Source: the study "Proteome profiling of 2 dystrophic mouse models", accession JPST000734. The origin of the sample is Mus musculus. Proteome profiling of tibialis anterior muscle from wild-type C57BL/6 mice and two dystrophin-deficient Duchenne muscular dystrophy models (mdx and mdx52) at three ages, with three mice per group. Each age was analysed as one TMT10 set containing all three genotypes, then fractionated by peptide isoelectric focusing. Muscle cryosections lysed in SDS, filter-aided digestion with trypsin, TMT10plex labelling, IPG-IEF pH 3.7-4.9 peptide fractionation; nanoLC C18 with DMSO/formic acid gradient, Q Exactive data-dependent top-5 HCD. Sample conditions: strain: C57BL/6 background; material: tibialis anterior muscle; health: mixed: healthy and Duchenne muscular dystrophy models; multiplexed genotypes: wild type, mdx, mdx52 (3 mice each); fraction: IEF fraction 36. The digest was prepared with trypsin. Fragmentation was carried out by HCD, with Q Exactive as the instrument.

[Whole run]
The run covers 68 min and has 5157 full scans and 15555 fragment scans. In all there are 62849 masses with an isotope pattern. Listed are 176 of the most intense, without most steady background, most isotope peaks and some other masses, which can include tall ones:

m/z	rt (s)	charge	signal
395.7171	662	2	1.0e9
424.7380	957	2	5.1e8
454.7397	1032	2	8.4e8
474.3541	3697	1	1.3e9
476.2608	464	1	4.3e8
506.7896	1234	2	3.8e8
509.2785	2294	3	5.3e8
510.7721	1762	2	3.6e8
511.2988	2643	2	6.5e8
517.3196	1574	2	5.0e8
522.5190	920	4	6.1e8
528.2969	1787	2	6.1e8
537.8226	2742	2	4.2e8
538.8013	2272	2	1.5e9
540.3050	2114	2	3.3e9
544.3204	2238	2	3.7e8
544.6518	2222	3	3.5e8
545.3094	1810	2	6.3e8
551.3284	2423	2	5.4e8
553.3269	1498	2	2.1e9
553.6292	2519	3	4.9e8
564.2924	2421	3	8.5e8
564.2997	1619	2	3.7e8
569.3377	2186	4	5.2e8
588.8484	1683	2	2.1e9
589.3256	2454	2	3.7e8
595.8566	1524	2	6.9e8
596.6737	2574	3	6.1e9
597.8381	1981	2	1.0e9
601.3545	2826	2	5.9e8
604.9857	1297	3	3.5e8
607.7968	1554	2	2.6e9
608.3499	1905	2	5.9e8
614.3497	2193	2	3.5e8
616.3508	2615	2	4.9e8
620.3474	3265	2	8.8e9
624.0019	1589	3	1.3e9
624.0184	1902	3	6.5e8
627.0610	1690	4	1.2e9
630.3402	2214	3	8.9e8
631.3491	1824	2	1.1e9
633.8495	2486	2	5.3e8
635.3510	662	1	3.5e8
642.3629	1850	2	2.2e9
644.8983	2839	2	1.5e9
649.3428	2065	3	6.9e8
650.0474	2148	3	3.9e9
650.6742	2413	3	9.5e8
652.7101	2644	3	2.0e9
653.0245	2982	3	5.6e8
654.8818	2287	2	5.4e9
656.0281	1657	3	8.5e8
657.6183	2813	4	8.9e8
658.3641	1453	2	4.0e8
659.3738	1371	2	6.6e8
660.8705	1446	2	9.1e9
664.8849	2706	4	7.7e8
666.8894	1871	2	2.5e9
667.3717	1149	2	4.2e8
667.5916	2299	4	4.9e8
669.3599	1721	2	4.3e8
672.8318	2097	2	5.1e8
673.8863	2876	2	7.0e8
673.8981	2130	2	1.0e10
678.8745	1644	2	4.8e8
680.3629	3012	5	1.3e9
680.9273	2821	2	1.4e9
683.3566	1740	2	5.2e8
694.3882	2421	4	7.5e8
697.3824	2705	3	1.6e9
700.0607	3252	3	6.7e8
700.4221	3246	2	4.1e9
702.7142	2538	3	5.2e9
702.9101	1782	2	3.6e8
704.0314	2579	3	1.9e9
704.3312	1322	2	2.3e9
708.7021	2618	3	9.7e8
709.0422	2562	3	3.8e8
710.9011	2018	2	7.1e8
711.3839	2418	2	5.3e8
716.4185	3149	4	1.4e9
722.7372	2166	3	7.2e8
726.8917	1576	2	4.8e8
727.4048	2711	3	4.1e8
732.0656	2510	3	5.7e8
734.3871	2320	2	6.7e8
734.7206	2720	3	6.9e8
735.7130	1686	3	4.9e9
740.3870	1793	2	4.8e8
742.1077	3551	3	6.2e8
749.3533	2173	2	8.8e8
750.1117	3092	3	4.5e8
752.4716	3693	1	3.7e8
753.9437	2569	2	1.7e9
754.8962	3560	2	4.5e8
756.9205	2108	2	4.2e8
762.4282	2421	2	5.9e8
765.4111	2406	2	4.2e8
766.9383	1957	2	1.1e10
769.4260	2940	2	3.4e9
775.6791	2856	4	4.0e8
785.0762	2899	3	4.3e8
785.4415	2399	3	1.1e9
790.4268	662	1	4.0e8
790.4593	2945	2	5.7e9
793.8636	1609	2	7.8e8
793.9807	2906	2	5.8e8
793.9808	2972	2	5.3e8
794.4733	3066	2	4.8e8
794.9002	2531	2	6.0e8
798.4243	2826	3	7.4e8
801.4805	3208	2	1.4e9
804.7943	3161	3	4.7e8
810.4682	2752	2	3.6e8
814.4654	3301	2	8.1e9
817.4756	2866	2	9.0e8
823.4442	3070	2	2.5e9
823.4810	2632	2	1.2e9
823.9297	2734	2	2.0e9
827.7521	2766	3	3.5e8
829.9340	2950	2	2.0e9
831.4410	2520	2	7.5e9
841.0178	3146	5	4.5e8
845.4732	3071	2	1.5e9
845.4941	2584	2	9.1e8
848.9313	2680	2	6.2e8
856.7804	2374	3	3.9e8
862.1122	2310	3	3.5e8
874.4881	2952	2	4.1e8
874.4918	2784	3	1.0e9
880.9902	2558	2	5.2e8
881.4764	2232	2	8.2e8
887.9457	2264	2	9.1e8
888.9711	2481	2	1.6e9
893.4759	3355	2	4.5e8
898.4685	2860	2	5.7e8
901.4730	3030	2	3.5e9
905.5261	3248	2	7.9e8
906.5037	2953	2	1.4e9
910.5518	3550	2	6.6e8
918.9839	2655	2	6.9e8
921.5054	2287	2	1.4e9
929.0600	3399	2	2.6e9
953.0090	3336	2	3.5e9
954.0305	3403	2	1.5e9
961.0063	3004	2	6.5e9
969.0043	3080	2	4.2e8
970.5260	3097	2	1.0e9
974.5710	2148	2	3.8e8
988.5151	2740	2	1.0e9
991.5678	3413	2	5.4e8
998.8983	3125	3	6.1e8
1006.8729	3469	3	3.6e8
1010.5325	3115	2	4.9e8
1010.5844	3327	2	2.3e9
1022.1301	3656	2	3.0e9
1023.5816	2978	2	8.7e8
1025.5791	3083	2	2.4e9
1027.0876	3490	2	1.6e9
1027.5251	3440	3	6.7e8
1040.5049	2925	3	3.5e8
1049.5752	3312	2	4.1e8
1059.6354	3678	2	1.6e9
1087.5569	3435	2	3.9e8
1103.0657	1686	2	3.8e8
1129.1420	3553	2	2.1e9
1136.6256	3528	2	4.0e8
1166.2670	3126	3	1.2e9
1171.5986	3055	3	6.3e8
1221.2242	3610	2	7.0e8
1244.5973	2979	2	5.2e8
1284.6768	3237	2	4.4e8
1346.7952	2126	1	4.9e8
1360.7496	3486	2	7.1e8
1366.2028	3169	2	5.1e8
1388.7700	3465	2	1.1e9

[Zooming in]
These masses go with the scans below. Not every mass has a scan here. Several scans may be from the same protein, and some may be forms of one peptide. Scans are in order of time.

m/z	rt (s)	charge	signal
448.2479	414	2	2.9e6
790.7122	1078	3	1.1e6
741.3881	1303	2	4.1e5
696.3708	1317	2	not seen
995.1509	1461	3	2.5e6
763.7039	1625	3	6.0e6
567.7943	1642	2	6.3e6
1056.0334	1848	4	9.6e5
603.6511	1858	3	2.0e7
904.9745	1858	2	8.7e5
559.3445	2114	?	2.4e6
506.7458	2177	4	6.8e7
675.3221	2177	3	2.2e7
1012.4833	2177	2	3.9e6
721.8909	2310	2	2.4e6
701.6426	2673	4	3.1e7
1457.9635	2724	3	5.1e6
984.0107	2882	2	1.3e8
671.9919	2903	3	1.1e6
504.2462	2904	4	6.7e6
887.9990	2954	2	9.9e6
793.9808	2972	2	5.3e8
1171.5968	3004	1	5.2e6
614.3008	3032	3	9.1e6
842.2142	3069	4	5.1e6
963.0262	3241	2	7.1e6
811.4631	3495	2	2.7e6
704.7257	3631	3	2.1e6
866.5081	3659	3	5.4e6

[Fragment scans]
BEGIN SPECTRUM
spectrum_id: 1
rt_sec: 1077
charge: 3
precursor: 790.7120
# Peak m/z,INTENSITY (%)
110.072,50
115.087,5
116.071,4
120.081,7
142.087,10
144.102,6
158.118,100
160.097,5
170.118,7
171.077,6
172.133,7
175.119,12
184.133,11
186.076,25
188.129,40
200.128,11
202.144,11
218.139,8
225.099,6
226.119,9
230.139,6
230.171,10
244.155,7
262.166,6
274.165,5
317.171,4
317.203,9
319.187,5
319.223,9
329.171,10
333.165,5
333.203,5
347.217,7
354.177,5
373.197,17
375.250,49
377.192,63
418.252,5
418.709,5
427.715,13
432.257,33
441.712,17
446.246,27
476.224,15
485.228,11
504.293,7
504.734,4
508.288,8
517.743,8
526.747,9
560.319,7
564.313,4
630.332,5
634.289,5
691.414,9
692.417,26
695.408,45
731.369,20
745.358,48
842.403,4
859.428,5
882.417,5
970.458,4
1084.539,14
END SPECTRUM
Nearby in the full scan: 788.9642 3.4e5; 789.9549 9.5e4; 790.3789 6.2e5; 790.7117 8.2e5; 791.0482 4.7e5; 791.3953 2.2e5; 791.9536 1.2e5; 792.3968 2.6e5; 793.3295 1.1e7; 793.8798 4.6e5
Candidates:
* [TMT6plex]-SEPSDHSTQSPQQPSN[Deamidated]GSLR as its M+1 isotope (tentative)
Peaks accounted for: {"110.072": "immonium H", "175.119": "y1+", "230.171": "intact tag", "317.203": "b1+", "354.177": "PQQ internal", "418.252": "a2+", "432.257": "y4+", "441.712": "b6++", "446.246": "b2+", "476.224": "b7-H2O++", "485.228": "b7++", "526.747": "b8-H2O++", "630.332": "b4+", "634.289": "b10-H2O++", "731.369": "y7+", "745.358": "b5+", "842.403": "y8-NH3+", "859.428": "y8+", "882.417": "b6+", "970.458": "y9-NH3+", "1084.539": "y10+"}

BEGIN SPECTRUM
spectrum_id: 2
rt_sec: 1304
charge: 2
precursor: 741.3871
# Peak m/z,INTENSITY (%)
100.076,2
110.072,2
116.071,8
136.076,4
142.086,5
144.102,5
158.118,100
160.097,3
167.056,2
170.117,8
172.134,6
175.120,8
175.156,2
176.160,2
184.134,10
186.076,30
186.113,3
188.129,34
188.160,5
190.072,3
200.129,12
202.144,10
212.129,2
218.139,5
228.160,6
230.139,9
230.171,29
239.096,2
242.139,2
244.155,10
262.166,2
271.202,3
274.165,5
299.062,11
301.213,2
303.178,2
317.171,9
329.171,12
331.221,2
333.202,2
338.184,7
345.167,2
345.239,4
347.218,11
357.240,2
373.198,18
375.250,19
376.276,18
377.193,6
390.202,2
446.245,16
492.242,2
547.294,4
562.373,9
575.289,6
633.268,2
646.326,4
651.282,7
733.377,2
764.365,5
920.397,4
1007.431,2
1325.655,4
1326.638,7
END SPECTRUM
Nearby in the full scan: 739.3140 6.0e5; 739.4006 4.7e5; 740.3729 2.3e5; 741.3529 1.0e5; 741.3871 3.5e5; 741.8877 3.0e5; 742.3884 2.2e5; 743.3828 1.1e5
Candidates:
* [TMT6plex]-TDEANC[Carbamidomethyl]SVK[TMT6plex] (good)
Peaks accounted for: {"230.171": "intact tag", "331.221": "b1+", "376.276": "y1+", "446.245": "b2+", "547.294": "a3+", "562.373": "y3+", "575.289": "b3+", "646.326": "b4+", "920.397": "b6+", "1007.431": "b7+"}

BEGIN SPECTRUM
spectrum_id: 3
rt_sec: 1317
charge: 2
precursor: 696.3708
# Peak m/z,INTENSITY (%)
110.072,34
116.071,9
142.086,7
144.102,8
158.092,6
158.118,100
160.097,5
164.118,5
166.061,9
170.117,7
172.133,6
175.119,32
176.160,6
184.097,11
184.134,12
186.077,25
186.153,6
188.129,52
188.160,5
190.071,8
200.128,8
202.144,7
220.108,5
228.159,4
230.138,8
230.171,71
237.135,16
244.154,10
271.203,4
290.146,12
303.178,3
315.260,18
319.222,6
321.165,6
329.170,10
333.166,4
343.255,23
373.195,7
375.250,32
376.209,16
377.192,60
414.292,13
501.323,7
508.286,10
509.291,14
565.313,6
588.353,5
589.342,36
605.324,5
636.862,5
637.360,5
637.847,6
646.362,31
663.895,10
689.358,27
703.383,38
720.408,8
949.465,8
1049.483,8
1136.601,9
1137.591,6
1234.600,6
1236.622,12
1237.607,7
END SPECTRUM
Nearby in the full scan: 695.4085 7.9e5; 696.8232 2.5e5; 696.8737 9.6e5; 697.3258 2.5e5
Candidates:
* [TMT6plex]-LASSDK[Succinyl]GQTR (good)
Peaks accounted for: {"158.092": "y1-NH3+", "175.119": "y1+", "230.171": "intact tag", "315.260": "a1+", "343.255": "b1+", "414.292": "b2+", "501.323": "b3+", "588.353": "b4+", "689.358": "y5+", "703.383": "b5+", "1049.483": "y9+"}

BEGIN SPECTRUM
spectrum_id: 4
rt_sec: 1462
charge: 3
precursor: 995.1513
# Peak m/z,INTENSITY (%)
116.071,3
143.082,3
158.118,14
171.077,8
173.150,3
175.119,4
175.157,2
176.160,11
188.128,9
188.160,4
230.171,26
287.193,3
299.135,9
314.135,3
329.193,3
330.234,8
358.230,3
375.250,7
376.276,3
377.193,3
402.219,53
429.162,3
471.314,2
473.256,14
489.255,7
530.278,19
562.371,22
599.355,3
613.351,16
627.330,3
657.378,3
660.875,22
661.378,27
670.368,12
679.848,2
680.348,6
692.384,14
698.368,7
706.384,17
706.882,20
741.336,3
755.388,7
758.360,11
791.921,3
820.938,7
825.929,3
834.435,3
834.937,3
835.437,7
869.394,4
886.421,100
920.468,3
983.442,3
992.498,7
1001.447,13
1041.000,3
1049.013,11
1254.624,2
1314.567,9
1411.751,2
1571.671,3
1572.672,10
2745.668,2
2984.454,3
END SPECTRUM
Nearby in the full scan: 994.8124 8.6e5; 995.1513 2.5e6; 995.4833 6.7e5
Candidates: no peptide assigned

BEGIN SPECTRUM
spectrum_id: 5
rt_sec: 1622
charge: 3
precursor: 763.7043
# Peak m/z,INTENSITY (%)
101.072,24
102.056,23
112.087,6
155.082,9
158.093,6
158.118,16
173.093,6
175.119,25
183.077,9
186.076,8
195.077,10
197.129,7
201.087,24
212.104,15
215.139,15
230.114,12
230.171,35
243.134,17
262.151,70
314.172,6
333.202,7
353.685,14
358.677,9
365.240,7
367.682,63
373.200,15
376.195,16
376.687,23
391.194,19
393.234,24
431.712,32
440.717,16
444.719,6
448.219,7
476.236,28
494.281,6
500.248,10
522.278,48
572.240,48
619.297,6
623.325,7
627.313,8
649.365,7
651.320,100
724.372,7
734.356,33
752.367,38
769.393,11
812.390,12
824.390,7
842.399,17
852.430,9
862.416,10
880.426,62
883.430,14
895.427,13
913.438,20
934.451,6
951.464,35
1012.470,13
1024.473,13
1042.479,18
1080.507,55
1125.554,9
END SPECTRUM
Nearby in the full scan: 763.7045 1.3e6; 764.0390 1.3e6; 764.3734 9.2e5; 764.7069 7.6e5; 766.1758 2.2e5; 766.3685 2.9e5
Candidates:
* [TMT6plex]-YEETQAELESC[Carbamidomethyl]QK[TMT6plex]ES (tentative)
* [TMT6plex]-YEETQAELEC[Carbamidomethyl]SQK[TMT6plex]ES (tentative)
The order of two neighbouring residues is in doubt.
Peaks accounted for, assuming the first: {"101.072": "immonium Q", "102.056": "immonium E", "230.171": "intact tag", "314.172": "AEL internal", "365.240": "a1+", "393.234": "b1+", "494.281": "a2+", "522.278": "b2+", "623.325": "a3+", "651.320": "b3+", "724.372": "a4+", "734.356": "b4-H2O+", "752.367": "b4+", "852.430": "a5+", "862.416": "b5-H2O+", "880.426": "b5+", "951.464": "b6+", "1080.507": "b7+"}

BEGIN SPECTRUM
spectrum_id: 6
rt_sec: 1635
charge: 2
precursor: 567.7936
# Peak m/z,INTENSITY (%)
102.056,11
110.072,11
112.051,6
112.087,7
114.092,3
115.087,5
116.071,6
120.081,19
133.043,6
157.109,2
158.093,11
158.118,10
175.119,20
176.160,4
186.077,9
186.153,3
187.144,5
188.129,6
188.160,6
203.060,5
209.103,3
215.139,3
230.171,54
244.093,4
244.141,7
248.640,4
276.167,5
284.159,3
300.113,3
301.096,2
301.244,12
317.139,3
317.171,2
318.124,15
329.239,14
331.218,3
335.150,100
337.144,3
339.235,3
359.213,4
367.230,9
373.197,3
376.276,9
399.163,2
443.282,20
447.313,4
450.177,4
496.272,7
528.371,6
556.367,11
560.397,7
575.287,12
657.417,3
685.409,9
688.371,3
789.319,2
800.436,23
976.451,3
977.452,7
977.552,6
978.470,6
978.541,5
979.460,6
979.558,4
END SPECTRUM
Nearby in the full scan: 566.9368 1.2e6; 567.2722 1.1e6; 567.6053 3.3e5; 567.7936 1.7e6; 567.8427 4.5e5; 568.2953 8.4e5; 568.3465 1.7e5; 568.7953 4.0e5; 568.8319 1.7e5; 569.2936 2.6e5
Candidates:
* [TMT6plex]-VNLEDC[Carbamidomethyl]R (firm)
Peaks accounted for: {"102.056": "immonium E", "112.087": "immonium R-NH3", "133.043": "immonium C(cam)", "157.109": "y1-H2O+", "158.093": "y1-NH3+", "175.119": "y1+", "230.171": "intact tag", "301.244": "a1+", "317.139": "y2-H2O+", "318.124": "y2-NH3+", "329.239": "b1+", "335.150": "y2+", "443.282": "b2+", "450.177": "y3+", "528.371": "a3+", "556.367": "b3+", "657.417": "a4+", "685.409": "b4+", "789.319": "y6-NH3+", "800.436": "b5+"}

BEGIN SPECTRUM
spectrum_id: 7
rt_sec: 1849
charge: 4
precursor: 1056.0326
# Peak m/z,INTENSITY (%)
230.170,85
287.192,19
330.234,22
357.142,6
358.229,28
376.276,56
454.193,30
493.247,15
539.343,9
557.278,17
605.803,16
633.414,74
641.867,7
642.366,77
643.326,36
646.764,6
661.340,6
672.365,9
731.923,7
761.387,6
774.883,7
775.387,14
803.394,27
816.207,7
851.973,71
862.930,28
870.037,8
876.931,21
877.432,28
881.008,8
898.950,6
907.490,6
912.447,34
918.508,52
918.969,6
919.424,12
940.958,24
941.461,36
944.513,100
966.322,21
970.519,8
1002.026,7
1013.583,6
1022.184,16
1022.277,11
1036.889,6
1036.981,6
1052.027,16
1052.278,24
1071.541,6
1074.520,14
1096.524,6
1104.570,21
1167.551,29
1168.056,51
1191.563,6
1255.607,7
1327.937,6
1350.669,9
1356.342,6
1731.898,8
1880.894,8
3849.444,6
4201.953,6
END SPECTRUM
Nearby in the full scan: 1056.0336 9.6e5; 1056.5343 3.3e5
Candidates:
* [TMT6plex]-GAP[Oxidation]GDRGEAGPP[Oxidation]GPAGFAGPP[Oxidation]GADGQP[Oxidation]GAK[TMT6plex]GEP[Oxidation]GDTGVK[TMT6plex] (fair)
Peaks accounted for: {"230.170": "intact tag", "287.192": "b1+", "330.234": "a2+", "357.142": "AP[Oxidation]GD internal", "358.229": "b2+", "376.276": "y1+", "454.193": "PP[Oxidation]GAD internal", "493.247": "b8++", "557.278": "b10++", "605.803": "b11++", "633.414": "y4+", "643.326": "b5+", "774.883": "b15++", "803.394": "b16++", "851.973": "y13++", "876.931": "b17++", "877.432": "b17++ isotope", "907.490": "y14-NH3++", "912.447": "b18++", "918.508": "y7+", "940.958": "b19++", "941.461": "b19++ isotope", "944.513": "y15++", "1002.026": "y16++", "1074.520": "b22++", "1096.524": "b10-NH3+", "1104.570": "y9+", "1167.551": "b24++", "1168.056": "b24++ isotope", "1880.894": "b19+"}

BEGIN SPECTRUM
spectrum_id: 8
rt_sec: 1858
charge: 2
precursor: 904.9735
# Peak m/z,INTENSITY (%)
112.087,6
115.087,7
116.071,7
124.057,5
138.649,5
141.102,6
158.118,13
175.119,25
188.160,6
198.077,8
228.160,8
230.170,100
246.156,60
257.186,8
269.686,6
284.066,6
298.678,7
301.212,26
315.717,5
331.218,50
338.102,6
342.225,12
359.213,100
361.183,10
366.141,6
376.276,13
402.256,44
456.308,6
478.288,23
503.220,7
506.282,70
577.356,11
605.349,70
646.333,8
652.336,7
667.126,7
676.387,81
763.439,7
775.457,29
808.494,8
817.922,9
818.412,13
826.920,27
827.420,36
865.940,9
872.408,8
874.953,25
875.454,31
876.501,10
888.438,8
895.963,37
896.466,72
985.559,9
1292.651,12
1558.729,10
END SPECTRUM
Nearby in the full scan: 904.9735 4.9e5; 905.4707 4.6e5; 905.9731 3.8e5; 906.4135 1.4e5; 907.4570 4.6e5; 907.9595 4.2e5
Candidates:
* [TMT6plex]-EFVAVTGTEEDRAR (firm)
Peaks accounted for: {"112.087": "immonium R-NH3", "175.119": "y1+", "230.170": "intact tag", "246.156": "y2+", "331.218": "a1+", "359.213": "b1+", "402.256": "y3+", "478.288": "a2+", "506.282": "b2+", "577.356": "a3+", "605.349": "b3+", "646.333": "y5+", "652.336": "y12++", "676.387": "b4+", "775.457": "b5+", "817.922": "b13++", "876.501": "b6+", "895.963": "precursor-H2O++", "896.466": "precursor-NH3++", "1292.651": "b10+"}

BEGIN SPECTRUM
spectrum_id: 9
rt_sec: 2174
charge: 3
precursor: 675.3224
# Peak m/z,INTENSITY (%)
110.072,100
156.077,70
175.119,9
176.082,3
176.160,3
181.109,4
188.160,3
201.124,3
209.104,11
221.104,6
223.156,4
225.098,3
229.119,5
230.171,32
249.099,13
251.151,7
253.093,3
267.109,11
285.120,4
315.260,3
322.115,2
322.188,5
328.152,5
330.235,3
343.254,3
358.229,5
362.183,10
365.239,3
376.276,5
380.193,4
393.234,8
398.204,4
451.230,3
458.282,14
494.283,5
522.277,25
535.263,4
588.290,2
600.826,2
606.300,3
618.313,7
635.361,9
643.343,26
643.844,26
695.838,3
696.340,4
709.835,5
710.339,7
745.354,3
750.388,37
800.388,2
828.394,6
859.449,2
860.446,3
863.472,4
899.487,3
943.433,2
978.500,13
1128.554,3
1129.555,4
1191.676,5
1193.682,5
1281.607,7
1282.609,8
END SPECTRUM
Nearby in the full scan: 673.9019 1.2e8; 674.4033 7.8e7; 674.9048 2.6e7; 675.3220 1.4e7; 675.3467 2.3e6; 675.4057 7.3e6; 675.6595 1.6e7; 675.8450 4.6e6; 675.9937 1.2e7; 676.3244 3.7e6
Candidates:
* [TMT6plex]-YEIDLDTSDHAHLEH (firm)
Peaks accounted for: {"110.072": "immonium H", "156.077": "y1+", "181.109": "HA-CO internal", "201.124": "ID-CO internal", "209.104": "HA internal", "223.156": "HL-CO internal", "225.098": "DH-CO internal", "229.119": "ID internal", "230.171": "intact tag", "251.151": "HL internal", "253.093": "DH internal", "267.109": "y2-H2O+", "285.120": "y2+", "322.188": "AHL internal", "365.239": "a1+", "380.193": "y3-H2O+", "393.234": "b1+", "398.204": "y3+", "451.230": "AHLE internal", "494.283": "a2+", "522.277": "b2+", "535.263": "y4+", "588.290": "y5-H2O+", "606.300": "y5+", "635.361": "b3+", "709.835": "b10++", "710.339": "b10++ isotope", "745.354": "b11++", "750.388": "b4+", "863.472": "b5+", "978.500": "b6+", "1281.607": "b9+", "1282.609": "b9+ isotope"}

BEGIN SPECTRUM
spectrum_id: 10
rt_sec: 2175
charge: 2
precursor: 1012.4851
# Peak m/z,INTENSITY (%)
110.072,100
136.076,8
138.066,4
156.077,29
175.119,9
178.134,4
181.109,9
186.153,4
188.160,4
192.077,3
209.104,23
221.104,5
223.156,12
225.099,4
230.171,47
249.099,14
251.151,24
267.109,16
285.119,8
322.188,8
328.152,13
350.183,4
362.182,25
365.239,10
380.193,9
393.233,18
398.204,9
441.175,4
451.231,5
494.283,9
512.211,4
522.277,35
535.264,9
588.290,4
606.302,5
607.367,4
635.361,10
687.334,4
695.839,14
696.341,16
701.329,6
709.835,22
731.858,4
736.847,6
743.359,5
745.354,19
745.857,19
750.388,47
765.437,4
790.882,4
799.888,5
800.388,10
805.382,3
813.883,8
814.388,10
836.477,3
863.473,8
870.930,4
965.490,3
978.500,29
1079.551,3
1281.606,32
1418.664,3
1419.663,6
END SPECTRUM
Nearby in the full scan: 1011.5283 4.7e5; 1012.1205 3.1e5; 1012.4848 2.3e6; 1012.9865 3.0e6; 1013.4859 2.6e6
The same neutral mass as scan 9, at another charge and at about the same time. The peaks in common include scan 9's b9+, b10++, b11++, y1+, y2+, y3+, y4+ and y5+.
Candidates:
* [TMT6plex]-YEIDLDTSDHAHLEH (firm)
Peaks accounted for: {"110.072": "immonium H", "136.076": "immonium Y", "138.066": "y1-H2O+", "156.077": "y1+", "181.109": "HA-CO internal", "209.104": "HA internal", "223.156": "HL-CO internal", "230.171": "intact tag", "251.151": "HL internal", "267.109": "y2-H2O+", "285.119": "y2+", "322.188": "AHL internal", "365.239": "a1+", "380.193": "y3-H2O+", "393.233": "b1+", "398.204": "y3+", "441.175": "TSDH internal", "451.231": "AHLE internal", "494.283": "a2+", "522.277": "b2+", "535.264": "y4+", "588.290": "y5-H2O+", "606.302": "y5+", "607.367": "a3+", "635.361": "b3+", "709.835": "b10++", "743.359": "y6+", "745.354": "b11++", "745.857": "b11++ isotope", "750.388": "b4+", "813.883": "b12++", "814.388": "b12++ isotope", "863.473": "b5+", "978.500": "b6+", "1079.551": "b7+", "1281.606": "b9+", "1418.664": "b10+", "1419.663": "b10+ isotope"}

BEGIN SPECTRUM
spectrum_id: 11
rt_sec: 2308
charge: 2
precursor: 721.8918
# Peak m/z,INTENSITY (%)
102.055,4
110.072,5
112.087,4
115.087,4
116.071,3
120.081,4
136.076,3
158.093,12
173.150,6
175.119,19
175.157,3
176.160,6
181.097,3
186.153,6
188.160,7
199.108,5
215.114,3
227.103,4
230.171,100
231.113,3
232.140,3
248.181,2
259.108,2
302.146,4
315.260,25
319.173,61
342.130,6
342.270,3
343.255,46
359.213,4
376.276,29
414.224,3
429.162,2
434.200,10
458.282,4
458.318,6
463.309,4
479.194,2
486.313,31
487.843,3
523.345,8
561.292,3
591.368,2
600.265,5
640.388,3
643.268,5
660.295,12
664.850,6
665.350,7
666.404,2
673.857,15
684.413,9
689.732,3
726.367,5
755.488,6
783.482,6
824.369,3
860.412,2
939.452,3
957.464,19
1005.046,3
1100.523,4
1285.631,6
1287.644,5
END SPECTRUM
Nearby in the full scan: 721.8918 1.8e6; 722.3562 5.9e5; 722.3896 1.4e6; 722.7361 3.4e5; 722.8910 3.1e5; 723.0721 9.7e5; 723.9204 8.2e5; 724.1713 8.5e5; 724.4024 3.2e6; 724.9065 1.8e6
Candidates:
* [TMT6plex]-LE[Methyl]PTVPEDSGR (good)
Peaks accounted for: {"102.055": "immonium E", "112.087": "immonium R-NH3", "158.093": "y1-NH3+", "175.119": "y1+", "181.097": "PT-H2O internal", "199.108": "PT internal", "215.114": "y2-NH3+", "227.103": "PE internal", "230.171": "intact tag", "232.140": "y2+", "302.146": "y3-NH3+", "315.260": "a1+", "319.173": "y3+", "342.130": "PED internal", "343.255": "b1+", "429.162": "PEDS internal", "434.200": "y4+", "458.318": "a2+", "486.313": "b2+", "643.268": "y6-NH3+", "660.295": "y6+", "666.404": "b4-H2O+", "684.413": "b4+", "755.488": "a5+", "783.482": "b5+", "860.412": "y8+", "939.452": "y9-H2O+", "957.464": "y9+", "1100.523": "y10+"}

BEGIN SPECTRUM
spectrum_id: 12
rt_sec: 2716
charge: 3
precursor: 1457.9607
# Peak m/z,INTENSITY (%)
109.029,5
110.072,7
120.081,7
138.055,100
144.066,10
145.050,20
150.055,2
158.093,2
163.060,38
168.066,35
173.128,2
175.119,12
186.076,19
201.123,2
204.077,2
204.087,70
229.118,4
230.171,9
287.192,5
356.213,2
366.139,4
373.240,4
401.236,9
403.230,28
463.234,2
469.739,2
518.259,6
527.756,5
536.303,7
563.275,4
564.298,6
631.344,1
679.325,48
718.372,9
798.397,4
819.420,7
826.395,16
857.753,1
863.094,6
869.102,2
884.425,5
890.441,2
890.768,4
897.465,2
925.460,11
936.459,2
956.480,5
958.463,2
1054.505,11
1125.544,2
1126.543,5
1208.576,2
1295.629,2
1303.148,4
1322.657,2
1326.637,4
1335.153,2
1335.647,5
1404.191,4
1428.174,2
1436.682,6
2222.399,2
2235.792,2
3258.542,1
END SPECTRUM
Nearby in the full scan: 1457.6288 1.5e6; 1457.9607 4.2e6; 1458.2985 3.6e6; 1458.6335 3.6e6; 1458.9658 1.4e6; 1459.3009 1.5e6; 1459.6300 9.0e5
Candidates: not identified

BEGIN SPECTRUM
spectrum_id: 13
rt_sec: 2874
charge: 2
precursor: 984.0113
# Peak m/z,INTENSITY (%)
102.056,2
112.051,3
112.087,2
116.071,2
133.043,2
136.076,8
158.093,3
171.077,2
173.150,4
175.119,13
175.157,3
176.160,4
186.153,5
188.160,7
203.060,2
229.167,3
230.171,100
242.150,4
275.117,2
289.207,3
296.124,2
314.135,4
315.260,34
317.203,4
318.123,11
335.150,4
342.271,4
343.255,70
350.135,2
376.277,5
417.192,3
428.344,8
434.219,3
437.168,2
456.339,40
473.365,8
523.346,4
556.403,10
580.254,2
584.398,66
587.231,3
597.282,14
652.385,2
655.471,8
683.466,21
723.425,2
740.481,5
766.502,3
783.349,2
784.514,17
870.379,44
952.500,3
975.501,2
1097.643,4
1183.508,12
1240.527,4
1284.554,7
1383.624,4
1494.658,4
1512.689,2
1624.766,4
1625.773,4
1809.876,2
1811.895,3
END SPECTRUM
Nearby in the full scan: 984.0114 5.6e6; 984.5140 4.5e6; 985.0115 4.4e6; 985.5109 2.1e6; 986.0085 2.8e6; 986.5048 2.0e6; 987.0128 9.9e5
Candidates:
* [TMT6plex]-LLQVTPTDSGEYVC[Carbamidomethyl]R (firm)
Peaks accounted for: {"102.056": "immonium E", "112.087": "immonium R-NH3", "133.043": "immonium C(cam)", "136.076": "immonium Y", "158.093": "y1-NH3+", "175.119": "y1+", "230.171": "intact tag", "242.150": "LQ internal", "296.124": "PTD-H2O internal", "314.135": "PTD internal", "315.260": "a1+", "318.123": "y2-NH3+", "335.150": "y2+", "343.255": "b1+", "350.135": "GEY internal", "417.192": "y3-NH3+", "428.344": "a2+", "434.219": "y3+", "437.168": "SGEY internal", "456.339": "b2+", "556.403": "a3+", "580.254": "y4-NH3+", "584.398": "b3+", "587.231": "PTDSGE internal", "597.282": "y4+", "655.471": "a4+", "683.466": "b4+", "766.502": "b5-H2O+", "783.349": "y6+", "784.514": "b5+", "870.379": "y7+", "975.501": "precursor-NH3++", "1097.643": "b8+", "1183.508": "y10+", "1284.554": "y11+", "1383.624": "y12+", "1494.658": "y13-NH3+", "1624.766": "y14+", "1625.773": "y14+ isotope"}

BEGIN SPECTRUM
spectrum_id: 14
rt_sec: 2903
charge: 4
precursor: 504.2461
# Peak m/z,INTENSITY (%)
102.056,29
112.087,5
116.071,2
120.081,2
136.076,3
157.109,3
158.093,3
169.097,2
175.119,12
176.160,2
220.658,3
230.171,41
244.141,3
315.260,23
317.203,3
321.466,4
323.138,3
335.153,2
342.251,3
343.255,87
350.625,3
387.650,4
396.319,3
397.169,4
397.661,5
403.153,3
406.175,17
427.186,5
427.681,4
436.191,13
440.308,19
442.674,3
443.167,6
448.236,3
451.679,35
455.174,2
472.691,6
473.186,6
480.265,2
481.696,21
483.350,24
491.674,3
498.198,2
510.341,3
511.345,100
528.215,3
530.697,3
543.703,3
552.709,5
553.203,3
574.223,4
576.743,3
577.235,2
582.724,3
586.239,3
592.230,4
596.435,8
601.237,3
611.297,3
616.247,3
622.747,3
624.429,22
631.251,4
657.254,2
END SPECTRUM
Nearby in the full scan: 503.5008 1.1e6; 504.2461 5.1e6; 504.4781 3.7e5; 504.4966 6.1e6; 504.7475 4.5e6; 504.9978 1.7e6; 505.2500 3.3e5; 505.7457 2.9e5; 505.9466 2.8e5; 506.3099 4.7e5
Candidates:
* [TMT6plex]-LPAIEPSDQGQYLC[Carbamidomethyl]R with a calcium ion in place of two protons (+37.947 Da) (unlocalised) (good)
Peaks accounted for: {"102.056": "immonium E", "112.087": "immonium R-NH3", "136.076": "immonium Y", "157.109": "y1-H2O+", "158.093": "y1-NH3+", "169.097": "PA internal", "175.119": "y1+", "230.171": "intact tag", "315.260": "a1+", "335.153": "y2+", "343.255": "b1+", "440.308": "b2+", "448.236": "y3+", "483.350": "a3+", "511.345": "b3+", "530.697": "y8-NH3++", "582.724": "y9++", "596.435": "a4+", "611.297": "y4+", "624.429": "b4+", "631.251": "y10++"}

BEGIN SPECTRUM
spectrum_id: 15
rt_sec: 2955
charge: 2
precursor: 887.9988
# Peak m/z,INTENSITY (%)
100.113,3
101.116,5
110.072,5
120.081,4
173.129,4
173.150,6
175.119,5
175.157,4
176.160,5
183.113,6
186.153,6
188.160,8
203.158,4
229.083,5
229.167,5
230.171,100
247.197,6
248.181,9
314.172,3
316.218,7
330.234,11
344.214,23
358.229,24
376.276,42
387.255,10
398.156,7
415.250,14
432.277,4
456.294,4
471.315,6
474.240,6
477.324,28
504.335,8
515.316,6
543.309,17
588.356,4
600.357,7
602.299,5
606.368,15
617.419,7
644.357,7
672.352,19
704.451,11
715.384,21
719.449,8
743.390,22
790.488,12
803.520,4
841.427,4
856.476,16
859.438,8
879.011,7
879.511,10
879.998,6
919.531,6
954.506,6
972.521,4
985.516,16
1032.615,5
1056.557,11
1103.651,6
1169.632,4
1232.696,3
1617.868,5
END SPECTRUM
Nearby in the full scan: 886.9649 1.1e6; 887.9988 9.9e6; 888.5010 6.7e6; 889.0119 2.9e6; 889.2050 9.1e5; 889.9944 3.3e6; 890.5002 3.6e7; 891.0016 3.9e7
Candidates:
* [TMT6plex]-NAQEALEAIETK[TMT6plex] (firm)
Peaks accounted for: {"230.171": "intact tag", "314.172": "EAL internal", "316.218": "a1+", "344.214": "b1+", "376.276": "y1+", "387.255": "a2+", "415.250": "b2+", "477.324": "y2+", "515.316": "a3+", "543.309": "b3+", "588.356": "y3-H2O+", "606.368": "y3+", "644.357": "a4+", "672.352": "b4+", "719.449": "y4+", "743.390": "b5+", "790.488": "y5+", "856.476": "b6+", "919.531": "y6+", "985.516": "b7+", "1032.615": "y7+", "1056.557": "b8+", "1103.651": "y8+", "1169.632": "b9+", "1232.696": "y9+"}

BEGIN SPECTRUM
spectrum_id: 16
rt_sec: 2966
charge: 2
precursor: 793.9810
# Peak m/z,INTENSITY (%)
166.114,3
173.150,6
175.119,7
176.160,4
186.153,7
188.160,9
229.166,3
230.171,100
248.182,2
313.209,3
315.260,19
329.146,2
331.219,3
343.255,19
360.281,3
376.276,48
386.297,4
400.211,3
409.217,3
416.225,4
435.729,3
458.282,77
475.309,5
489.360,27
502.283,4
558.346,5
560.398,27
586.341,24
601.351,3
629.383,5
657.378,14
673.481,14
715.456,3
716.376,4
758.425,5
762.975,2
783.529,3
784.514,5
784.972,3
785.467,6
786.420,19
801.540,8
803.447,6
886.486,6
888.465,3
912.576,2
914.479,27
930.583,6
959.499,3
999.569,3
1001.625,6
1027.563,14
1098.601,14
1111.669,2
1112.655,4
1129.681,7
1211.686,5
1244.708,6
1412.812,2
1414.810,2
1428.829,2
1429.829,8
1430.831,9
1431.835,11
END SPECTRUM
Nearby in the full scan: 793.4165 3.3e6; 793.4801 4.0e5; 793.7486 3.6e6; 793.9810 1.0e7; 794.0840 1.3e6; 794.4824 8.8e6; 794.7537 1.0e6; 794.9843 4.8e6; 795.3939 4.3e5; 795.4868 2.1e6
Candidates: unassigned

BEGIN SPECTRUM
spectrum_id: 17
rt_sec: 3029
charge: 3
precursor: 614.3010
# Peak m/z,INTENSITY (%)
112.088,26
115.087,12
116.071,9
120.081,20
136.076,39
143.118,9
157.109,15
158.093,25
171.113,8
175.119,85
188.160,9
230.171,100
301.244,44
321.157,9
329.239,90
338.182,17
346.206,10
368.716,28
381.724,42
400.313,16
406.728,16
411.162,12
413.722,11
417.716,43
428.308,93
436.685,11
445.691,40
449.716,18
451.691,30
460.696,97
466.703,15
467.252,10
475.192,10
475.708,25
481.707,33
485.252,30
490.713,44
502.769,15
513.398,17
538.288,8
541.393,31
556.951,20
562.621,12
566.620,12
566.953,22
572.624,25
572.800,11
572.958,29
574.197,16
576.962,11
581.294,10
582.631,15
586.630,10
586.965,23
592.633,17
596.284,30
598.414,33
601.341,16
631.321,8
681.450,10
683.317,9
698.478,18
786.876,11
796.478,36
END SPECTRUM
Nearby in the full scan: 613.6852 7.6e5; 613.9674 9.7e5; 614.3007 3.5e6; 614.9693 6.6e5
Candidates: unknown

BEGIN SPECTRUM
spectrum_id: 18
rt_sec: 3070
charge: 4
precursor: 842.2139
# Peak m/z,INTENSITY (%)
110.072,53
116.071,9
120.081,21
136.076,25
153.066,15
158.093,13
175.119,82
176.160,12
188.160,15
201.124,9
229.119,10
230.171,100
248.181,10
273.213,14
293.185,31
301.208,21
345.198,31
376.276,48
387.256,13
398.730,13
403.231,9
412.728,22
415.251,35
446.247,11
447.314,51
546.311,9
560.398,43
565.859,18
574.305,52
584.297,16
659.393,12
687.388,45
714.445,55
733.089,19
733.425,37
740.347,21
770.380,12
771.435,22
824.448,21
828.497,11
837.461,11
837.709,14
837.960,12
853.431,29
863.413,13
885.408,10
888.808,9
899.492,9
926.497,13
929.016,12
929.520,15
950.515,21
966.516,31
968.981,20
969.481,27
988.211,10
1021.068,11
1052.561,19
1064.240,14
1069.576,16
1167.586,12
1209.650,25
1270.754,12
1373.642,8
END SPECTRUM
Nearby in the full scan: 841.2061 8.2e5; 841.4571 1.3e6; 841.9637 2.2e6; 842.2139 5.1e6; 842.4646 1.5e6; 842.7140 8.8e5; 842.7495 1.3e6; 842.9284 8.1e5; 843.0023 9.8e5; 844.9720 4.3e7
Candidates:
* [TMT6plex]-DTQLHLDDALRGQEDLK[TMT6plex]EQLAIVER as its M+2 isotope (firm)
Peaks accounted for: {"110.072": "immonium H", "158.093": "y1-NH3+", "175.119": "y1+", "230.171": "intact tag", "345.198": "b1+", "403.231": "y3+", "412.728": "b5++", "446.247": "b2+", "546.311": "a3+", "574.305": "b3+", "584.297": "b8++", "659.393": "a4+", "687.388": "b4+", "714.445": "y10++", "733.089": "y17+++", "733.425": "y17+++ isotope", "771.435": "y18+++", "824.448": "b5+", "828.497": "y7+", "837.461": "precursor-NH3++++", "837.709": "precursor-NH3++++ isotope", "837.960": "precursor-NH3++++ 2nd isotope", "888.808": "b19+++", "926.497": "b20+++", "929.016": "y14++", "929.520": "y14++ isotope", "968.981": "b15++", "969.481": "b15++ isotope", "1052.561": "b7+", "1167.586": "b8+"}

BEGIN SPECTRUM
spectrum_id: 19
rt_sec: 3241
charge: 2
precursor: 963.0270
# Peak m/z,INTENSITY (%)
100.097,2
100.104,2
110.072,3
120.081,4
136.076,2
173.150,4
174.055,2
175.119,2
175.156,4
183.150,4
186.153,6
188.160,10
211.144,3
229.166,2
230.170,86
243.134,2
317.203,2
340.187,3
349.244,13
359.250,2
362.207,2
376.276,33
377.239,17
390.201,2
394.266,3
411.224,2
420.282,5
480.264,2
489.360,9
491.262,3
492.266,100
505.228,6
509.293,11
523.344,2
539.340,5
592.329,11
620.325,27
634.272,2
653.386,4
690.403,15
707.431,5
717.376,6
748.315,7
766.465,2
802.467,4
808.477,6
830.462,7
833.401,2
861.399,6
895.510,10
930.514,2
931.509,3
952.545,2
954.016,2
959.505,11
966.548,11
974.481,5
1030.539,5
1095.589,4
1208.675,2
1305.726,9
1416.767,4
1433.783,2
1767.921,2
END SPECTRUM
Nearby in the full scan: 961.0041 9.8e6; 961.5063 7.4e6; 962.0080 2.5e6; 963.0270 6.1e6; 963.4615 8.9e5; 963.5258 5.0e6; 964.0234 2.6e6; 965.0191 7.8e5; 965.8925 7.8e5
Candidates:
* [TMT6plex]-FDQPLEASTW[Dioxidation]LK[TMT6plex] (good)
Peaks accounted for: {"120.081": "immonium F", "183.150": "PL-CO internal", "211.144": "PL internal", "230.170": "intact tag", "243.134": "LE internal", "340.187": "PLE internal", "349.244": "a1+", "359.250": "y1-NH3+", "376.276": "y1+", "377.239": "b1+", "411.224": "PLEA internal", "489.360": "y2+", "492.266": "b2+", "592.329": "a3+", "620.325": "b3+", "690.403": "y3-NH3+", "707.431": "y3+", "717.376": "b4+", "802.467": "a5+", "808.477": "y4+", "830.462": "b5+", "895.510": "y5+", "931.509": "a6+", "954.016": "precursor-H2O++", "959.505": "b6+", "966.548": "y6+", "1030.539": "b7+", "1095.589": "y7+", "1208.675": "y8+", "1305.726": "y9+", "1416.767": "y10-NH3+", "1433.783": "y10+"}

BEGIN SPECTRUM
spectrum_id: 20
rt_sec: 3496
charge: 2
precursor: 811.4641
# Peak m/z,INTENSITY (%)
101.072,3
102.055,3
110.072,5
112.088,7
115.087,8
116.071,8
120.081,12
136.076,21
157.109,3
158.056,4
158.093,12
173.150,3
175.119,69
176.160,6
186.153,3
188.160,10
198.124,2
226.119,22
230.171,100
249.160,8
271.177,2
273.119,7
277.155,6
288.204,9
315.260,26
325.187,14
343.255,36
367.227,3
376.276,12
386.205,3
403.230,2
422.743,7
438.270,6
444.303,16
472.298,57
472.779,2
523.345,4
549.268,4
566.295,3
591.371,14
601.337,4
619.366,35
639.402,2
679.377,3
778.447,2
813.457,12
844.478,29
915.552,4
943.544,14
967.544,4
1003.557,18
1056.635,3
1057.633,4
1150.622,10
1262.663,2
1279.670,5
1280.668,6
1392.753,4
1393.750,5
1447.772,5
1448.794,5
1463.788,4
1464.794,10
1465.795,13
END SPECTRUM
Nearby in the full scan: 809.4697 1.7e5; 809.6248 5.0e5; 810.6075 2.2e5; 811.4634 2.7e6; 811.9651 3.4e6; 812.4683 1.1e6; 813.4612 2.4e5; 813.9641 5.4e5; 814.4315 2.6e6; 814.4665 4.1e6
Candidates:
* [TMT6plex]-LEFPQVLYLDR (firm)
Peaks accounted for: {"101.072": "immonium Q", "102.055": "immonium E", "112.088": "immonium R-NH3", "120.081": "immonium F", "136.076": "immonium Y", "157.109": "y1-H2O+", "158.093": "y1-NH3+", "175.119": "y1+", "198.124": "PQ-CO internal", "226.119": "PQ internal", "230.171": "intact tag", "249.160": "LY-CO internal", "273.119": "y2-NH3+", "277.155": "LY internal", "315.260": "a1+", "325.187": "PQV internal", "343.255": "b1+", "386.205": "y3-NH3+", "403.230": "y3+", "438.270": "PQVL internal", "444.303": "a2+", "472.298": "b2+", "549.268": "y4-NH3+", "566.295": "y4+", "591.371": "a3+", "601.337": "PQVLY internal", "619.366": "b3+", "679.377": "y5+", "778.447": "y6+", "844.478": "b5+", "915.552": "a6+", "943.544": "b6+", "1003.557": "y8+", "1056.635": "b7+", "1057.633": "b7+ isotope", "1150.622": "y9+", "1279.670": "y10+", "1280.668": "y10+ isotope"}

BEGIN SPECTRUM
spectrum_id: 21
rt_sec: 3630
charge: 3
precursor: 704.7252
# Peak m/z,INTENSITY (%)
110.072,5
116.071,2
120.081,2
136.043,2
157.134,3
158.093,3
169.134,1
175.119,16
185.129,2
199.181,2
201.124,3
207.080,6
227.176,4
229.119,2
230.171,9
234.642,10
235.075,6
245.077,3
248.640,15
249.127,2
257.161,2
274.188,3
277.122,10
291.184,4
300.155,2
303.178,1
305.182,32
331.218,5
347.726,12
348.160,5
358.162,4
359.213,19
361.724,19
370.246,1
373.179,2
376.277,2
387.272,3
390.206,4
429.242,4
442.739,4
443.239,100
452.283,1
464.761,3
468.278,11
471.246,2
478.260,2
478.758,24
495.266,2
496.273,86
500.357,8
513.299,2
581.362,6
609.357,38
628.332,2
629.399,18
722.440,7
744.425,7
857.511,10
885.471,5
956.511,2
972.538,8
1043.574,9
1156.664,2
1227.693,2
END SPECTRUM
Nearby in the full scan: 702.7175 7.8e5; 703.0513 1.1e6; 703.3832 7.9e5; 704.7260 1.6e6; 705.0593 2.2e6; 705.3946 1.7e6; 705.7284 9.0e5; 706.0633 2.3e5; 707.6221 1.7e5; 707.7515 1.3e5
Candidates:
* [TMT6plex]-EHLLM[Dioxidation]ALADLDELLVR (good)
Peaks accounted for: {"110.072": "immonium H", "157.134": "AL-CO internal", "158.093": "y1-NH3+", "175.119": "y1+", "185.129": "AL internal", "199.181": "LL-CO internal", "201.124": "DL-CO internal", "207.080": "M[Dioxidation]A-CO internal", "227.176": "LL internal", "229.119": "DL internal", "230.171": "intact tag", "235.075": "M[Dioxidation]A internal", "245.077": "DE internal", "248.640": "b2++", "249.127": "LM[Dioxidation]-CO internal", "257.161": "y2-NH3+", "274.188": "y2+", "277.122": "LM[Dioxidation] internal", "300.155": "LAD internal", "305.182": "b3++", "331.218": "a1+", "348.160": "LM[Dioxidation]A internal", "358.162": "LDE internal", "359.213": "b1+", "361.724": "b4++", "370.246": "y3-NH3+", "387.272": "y3+", "390.206": "LLM[Dioxidation] internal", "443.239": "b5++", "468.278": "a2+", "471.246": "LDEL internal", "478.260": "b2-H2O+", "478.758": "b6++", "496.273": "b2+", "500.357": "y4+", "581.362": "a3+", "609.357": "b3+", "628.332": "b9++", "629.399": "y5+", "722.440": "b4+", "744.425": "y6+", "857.511": "y7+", "885.471": "b5+", "956.511": "b6+", "972.538": "y8+", "1043.574": "y9+", "1156.664": "y10+", "1227.693": "y11+"}

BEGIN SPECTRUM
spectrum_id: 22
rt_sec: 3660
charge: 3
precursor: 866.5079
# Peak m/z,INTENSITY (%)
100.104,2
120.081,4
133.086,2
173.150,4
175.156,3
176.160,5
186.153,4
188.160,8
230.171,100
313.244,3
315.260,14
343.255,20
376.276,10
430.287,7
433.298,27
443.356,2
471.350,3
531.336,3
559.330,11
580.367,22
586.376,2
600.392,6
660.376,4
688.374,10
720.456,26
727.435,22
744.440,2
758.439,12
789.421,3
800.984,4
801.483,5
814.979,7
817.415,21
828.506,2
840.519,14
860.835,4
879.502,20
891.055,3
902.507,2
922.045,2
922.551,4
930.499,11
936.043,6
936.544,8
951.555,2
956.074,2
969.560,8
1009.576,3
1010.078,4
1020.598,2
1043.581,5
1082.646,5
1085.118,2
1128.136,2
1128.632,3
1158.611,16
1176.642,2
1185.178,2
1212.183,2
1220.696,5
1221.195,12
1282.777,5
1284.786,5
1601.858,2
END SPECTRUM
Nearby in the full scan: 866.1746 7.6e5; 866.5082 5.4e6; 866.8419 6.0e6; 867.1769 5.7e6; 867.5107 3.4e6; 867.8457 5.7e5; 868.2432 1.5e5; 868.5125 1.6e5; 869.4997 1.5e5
Candidates:
* [TMT6plex]-LSEEELLDK[TMT6plex]LEIFFGK[TMT6plex] (firm)
Peaks accounted for: {"120.081": "immonium F", "230.171": "intact tag", "315.260": "a1+", "343.255": "b1+", "376.276": "y1+", "430.287": "b2+", "433.298": "y2+", "443.356": "K[TMT6plex]L-CO internal", "471.350": "K[TMT6plex]L internal", "531.336": "a3+", "559.330": "b3+", "580.367": "y3+", "586.376": "LDK[TMT6plex] internal", "600.392": "K[TMT6plex]LE internal", "660.376": "a4+", "688.374": "b4+", "720.456": "y8++", "727.435": "y4+", "758.439": "b9++", "789.421": "a5+", "814.979": "b10++", "817.415": "b5+", "840.519": "y5+", "860.835": "precursor-NH3+++", "879.502": "b11++", "891.055": "y11++", "902.507": "a6+", "930.499": "b6+", "936.043": "b12++", "936.544": "b12++ isotope", "951.555": "y6-H2O+", "969.560": "y6+", "1009.576": "b13++", "1010.078": "b13++ isotope", "1043.581": "b7+", "1082.646": "y7+", "1128.136": "y15++", "1128.632": "y15++ isotope", "1158.611": "b8+"}

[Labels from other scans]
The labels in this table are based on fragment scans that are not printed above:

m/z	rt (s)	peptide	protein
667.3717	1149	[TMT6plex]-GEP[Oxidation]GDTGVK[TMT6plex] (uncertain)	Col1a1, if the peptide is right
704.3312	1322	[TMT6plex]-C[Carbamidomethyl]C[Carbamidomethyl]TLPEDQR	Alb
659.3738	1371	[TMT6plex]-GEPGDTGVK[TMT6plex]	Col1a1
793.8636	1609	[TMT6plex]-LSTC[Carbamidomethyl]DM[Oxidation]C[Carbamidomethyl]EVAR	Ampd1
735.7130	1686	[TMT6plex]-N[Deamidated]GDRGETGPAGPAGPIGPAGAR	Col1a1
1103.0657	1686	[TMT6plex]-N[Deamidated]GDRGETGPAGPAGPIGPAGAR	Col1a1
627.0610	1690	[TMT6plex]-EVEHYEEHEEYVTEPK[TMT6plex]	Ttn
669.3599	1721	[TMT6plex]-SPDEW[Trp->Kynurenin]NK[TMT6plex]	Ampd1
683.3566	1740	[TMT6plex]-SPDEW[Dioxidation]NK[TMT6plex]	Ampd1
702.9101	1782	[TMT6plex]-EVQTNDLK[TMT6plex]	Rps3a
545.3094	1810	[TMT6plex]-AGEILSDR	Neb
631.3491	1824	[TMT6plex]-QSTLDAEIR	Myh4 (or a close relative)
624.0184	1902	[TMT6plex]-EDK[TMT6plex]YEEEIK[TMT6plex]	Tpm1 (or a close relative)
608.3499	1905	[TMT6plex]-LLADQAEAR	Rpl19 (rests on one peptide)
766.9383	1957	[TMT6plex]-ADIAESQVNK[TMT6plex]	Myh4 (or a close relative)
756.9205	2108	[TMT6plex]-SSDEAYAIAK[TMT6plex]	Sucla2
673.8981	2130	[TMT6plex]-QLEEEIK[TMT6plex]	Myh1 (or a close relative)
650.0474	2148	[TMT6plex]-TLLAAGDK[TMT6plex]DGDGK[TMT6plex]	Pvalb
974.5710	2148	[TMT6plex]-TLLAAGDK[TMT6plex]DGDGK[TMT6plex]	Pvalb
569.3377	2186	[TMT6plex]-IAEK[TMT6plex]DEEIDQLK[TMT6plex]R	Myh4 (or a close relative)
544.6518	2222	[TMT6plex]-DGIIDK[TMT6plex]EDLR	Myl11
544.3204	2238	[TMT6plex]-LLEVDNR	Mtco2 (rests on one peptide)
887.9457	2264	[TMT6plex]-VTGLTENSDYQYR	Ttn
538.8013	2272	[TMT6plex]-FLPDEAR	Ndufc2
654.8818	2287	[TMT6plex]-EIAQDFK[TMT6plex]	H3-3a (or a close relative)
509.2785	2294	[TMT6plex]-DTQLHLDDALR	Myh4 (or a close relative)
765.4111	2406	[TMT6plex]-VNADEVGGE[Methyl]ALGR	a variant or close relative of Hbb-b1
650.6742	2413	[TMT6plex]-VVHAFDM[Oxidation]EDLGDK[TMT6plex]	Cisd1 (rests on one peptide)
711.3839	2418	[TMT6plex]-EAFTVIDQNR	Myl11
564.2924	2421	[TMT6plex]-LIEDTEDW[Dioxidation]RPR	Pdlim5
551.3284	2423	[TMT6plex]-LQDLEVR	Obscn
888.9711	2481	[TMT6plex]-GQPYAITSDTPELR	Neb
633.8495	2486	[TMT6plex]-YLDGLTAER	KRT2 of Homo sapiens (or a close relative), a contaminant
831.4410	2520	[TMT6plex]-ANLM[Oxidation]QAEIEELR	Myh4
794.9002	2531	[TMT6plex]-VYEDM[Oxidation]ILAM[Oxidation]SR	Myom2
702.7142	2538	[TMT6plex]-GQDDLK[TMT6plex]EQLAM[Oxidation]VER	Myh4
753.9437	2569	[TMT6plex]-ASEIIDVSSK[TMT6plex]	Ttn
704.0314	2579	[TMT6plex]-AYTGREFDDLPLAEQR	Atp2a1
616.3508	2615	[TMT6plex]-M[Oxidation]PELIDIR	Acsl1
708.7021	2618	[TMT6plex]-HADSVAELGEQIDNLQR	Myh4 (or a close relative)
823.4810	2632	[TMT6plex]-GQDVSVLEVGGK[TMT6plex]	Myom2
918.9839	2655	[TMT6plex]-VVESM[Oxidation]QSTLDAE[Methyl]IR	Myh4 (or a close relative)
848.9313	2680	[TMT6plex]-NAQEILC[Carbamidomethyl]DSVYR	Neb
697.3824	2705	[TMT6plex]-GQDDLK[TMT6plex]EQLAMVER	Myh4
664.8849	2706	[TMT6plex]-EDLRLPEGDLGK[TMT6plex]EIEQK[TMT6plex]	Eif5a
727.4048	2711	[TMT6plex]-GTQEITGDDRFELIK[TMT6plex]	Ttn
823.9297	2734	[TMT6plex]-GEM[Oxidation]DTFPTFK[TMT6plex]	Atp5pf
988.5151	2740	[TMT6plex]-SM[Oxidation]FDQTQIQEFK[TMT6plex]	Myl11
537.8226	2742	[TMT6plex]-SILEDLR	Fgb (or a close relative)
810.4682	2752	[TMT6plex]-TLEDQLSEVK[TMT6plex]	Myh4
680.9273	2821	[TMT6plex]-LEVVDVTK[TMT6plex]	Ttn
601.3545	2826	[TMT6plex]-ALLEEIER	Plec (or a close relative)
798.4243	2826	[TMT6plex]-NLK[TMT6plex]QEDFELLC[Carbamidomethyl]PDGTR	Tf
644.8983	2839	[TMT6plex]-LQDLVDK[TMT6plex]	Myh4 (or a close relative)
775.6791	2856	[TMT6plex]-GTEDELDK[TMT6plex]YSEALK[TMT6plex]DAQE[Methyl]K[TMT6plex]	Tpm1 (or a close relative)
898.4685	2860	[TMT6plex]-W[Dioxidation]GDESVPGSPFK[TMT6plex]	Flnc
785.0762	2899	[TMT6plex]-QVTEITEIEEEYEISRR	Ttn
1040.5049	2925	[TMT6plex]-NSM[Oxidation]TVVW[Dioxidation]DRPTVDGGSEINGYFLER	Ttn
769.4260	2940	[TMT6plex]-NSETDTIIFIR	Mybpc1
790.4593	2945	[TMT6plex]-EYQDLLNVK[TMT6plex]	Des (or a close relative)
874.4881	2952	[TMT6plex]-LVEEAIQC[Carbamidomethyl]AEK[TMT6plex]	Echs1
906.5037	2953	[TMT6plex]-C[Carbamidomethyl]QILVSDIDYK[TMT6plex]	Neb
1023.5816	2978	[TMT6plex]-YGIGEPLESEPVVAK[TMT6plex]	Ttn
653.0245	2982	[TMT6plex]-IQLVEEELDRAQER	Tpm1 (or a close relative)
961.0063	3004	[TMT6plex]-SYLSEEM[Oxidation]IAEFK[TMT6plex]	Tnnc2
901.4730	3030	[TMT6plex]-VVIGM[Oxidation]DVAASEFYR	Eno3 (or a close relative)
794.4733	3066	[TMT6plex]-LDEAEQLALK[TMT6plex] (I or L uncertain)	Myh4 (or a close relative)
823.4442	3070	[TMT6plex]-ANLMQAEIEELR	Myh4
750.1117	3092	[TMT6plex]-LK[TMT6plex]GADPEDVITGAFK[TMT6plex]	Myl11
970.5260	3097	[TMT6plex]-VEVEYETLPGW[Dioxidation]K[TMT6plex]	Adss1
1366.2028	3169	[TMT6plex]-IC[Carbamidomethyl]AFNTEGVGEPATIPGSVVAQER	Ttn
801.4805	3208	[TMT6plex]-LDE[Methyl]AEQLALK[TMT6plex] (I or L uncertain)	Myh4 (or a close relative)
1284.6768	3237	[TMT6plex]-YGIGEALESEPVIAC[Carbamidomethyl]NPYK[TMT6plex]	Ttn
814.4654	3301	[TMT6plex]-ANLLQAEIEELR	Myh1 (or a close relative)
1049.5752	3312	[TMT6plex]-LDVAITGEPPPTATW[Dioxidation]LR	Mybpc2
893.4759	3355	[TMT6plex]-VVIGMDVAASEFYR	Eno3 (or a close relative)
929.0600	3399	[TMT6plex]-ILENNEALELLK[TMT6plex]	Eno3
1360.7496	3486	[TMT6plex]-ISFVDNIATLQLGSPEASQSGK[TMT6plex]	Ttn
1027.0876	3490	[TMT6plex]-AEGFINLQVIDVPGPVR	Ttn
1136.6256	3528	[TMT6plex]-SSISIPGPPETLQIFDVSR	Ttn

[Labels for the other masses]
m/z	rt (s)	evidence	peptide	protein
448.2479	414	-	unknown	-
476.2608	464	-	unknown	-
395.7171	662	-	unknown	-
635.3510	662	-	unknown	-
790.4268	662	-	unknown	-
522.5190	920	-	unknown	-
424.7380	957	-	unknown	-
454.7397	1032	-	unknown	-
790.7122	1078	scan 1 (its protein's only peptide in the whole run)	[TMT6plex]-SEPSDHSTQSPQQPSN[Deamidated]GSLR as its M+1 isotope (uncertain)	Tjp1, if the peptide is right (rests on one peptide)
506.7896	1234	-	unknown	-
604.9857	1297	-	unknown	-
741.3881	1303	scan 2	[TMT6plex]-TDEANC[Carbamidomethyl]SVK[TMT6plex]	Hspg2
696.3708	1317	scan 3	[TMT6plex]-LASSDK[Succinyl]GQTR	Trdn
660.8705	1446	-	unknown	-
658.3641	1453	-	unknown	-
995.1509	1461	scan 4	unknown	-
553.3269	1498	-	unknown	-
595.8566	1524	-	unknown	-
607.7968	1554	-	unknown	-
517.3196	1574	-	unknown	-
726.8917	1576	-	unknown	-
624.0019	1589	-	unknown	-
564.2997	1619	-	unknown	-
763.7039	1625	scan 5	[TMT6plex]-YEETQAELESC[Carbamidomethyl]QK[TMT6plex]ES (uncertain)	Myh8, if the peptide is right
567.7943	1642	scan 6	[TMT6plex]-VNLEDC[Carbamidomethyl]R	Ifi35
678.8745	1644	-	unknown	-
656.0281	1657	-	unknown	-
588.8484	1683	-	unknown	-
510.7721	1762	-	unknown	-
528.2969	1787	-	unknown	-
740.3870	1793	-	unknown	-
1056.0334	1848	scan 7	[TMT6plex]-GAP[Oxidation]GDRGEAGPP[Oxidation]GPAGFAGPP[Oxidation]GADGQP[Oxidation]GAK[TMT6plex]GEP[Oxidation]GDTGVK[TMT6plex] (uncertain)	Col1a1, if the peptide is right
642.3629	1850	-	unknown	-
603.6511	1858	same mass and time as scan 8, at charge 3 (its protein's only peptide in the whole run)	[TMT6plex]-EFVAVTGTEEDRAR	Nsfl1c (rests on one peptide)
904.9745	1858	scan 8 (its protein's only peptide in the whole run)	[TMT6plex]-EFVAVTGTEEDRAR	Nsfl1c (rests on one peptide)
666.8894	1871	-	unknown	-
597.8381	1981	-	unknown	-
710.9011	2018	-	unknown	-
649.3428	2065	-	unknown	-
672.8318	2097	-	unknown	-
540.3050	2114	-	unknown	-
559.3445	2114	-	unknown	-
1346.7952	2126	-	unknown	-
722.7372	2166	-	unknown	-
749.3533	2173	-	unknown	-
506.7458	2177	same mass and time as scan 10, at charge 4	[TMT6plex]-YEIDLDTSDHAHLEH	Pfkm
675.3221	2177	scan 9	[TMT6plex]-YEIDLDTSDHAHLEH	Pfkm
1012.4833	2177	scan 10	[TMT6plex]-YEIDLDTSDHAHLEH	Pfkm
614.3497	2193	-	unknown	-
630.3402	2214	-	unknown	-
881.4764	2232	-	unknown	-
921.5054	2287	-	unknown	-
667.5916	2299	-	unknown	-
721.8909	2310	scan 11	[TMT6plex]-LE[Methyl]PTVPEDSGR	Hspg2
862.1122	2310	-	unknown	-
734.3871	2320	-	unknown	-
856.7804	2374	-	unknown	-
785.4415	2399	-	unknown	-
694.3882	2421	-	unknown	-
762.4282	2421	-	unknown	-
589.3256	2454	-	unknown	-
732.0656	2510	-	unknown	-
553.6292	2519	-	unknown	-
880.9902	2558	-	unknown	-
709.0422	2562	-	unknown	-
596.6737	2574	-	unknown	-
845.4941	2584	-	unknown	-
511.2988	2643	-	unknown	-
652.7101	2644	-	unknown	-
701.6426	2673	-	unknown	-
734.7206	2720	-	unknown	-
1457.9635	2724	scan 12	unknown	-
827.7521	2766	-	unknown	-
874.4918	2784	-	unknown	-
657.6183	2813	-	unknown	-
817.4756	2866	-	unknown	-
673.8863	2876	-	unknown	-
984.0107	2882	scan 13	[TMT6plex]-LLQVTPTDSGEYVC[Carbamidomethyl]R	Hspg2
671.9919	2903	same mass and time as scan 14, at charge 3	[TMT6plex]-LPAIEPSDQGQYLC[Carbamidomethyl]R with a calcium ion in place of two protons (+37.947 Da); the site is not settled	Hspg2
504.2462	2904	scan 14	[TMT6plex]-LPAIEPSDQGQYLC[Carbamidomethyl]R, carrying a calcium ion in place of two protons (+37.947 Da) at an undetermined site	Hspg2
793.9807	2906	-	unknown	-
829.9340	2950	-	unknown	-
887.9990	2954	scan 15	[TMT6plex]-NAQEALEAIETK[TMT6plex]	Xpot
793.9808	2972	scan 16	unknown	-
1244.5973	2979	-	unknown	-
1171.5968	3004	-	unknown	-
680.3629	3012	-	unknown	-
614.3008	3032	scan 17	unknown	-
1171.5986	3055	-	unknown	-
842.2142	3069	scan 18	[TMT6plex]-DTQLHLDDALRGQEDLK[TMT6plex]EQLAIVER as its M+2 isotope	Myh8 (or a close relative)
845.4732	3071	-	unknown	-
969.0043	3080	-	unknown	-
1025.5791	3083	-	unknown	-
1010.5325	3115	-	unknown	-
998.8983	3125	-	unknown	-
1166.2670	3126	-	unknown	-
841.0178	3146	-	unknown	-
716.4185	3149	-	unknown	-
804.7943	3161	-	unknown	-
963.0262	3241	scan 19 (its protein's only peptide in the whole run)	[TMT6plex]-FDQPLEASTW[Dioxidation]LK[TMT6plex]	Dap3 (rests on one peptide)
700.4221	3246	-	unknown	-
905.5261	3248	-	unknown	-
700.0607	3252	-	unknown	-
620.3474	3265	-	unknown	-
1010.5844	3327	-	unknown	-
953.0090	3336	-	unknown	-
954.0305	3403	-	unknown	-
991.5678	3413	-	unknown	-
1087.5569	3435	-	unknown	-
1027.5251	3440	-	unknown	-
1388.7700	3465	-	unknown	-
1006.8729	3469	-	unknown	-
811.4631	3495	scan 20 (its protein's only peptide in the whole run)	[TMT6plex]-LEFPQVLYLDR	Usp25 (rests on one peptide)
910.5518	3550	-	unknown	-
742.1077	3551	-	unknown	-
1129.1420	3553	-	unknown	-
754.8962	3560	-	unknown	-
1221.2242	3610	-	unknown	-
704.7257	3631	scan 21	[TMT6plex]-EHLLM[Dioxidation]ALADLDELLVR	Hspg2
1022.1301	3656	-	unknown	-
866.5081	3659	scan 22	[TMT6plex]-LSEEELLDK[TMT6plex]LEIFFGK[TMT6plex]	Ifi35
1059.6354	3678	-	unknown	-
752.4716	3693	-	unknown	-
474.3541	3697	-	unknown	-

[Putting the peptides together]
- Scans 2, 11, 13, 14 and 21: 5 peptides of Basement membrane-specific heparan sulfate proteoglycan core protein (Hspg2, E9PZ16). These scans cover residues 354-362, 1479-1494, 1919-1933, 2488-2502 and 3348-3358 of its 4383 residues.
- Scans 6 and 22: 2 peptides of Interferon-induced 35 kDa protein homolog (Ifi35, Q9D8C4). These scans cover residues 102-108 and 146-161 of its 286 residues.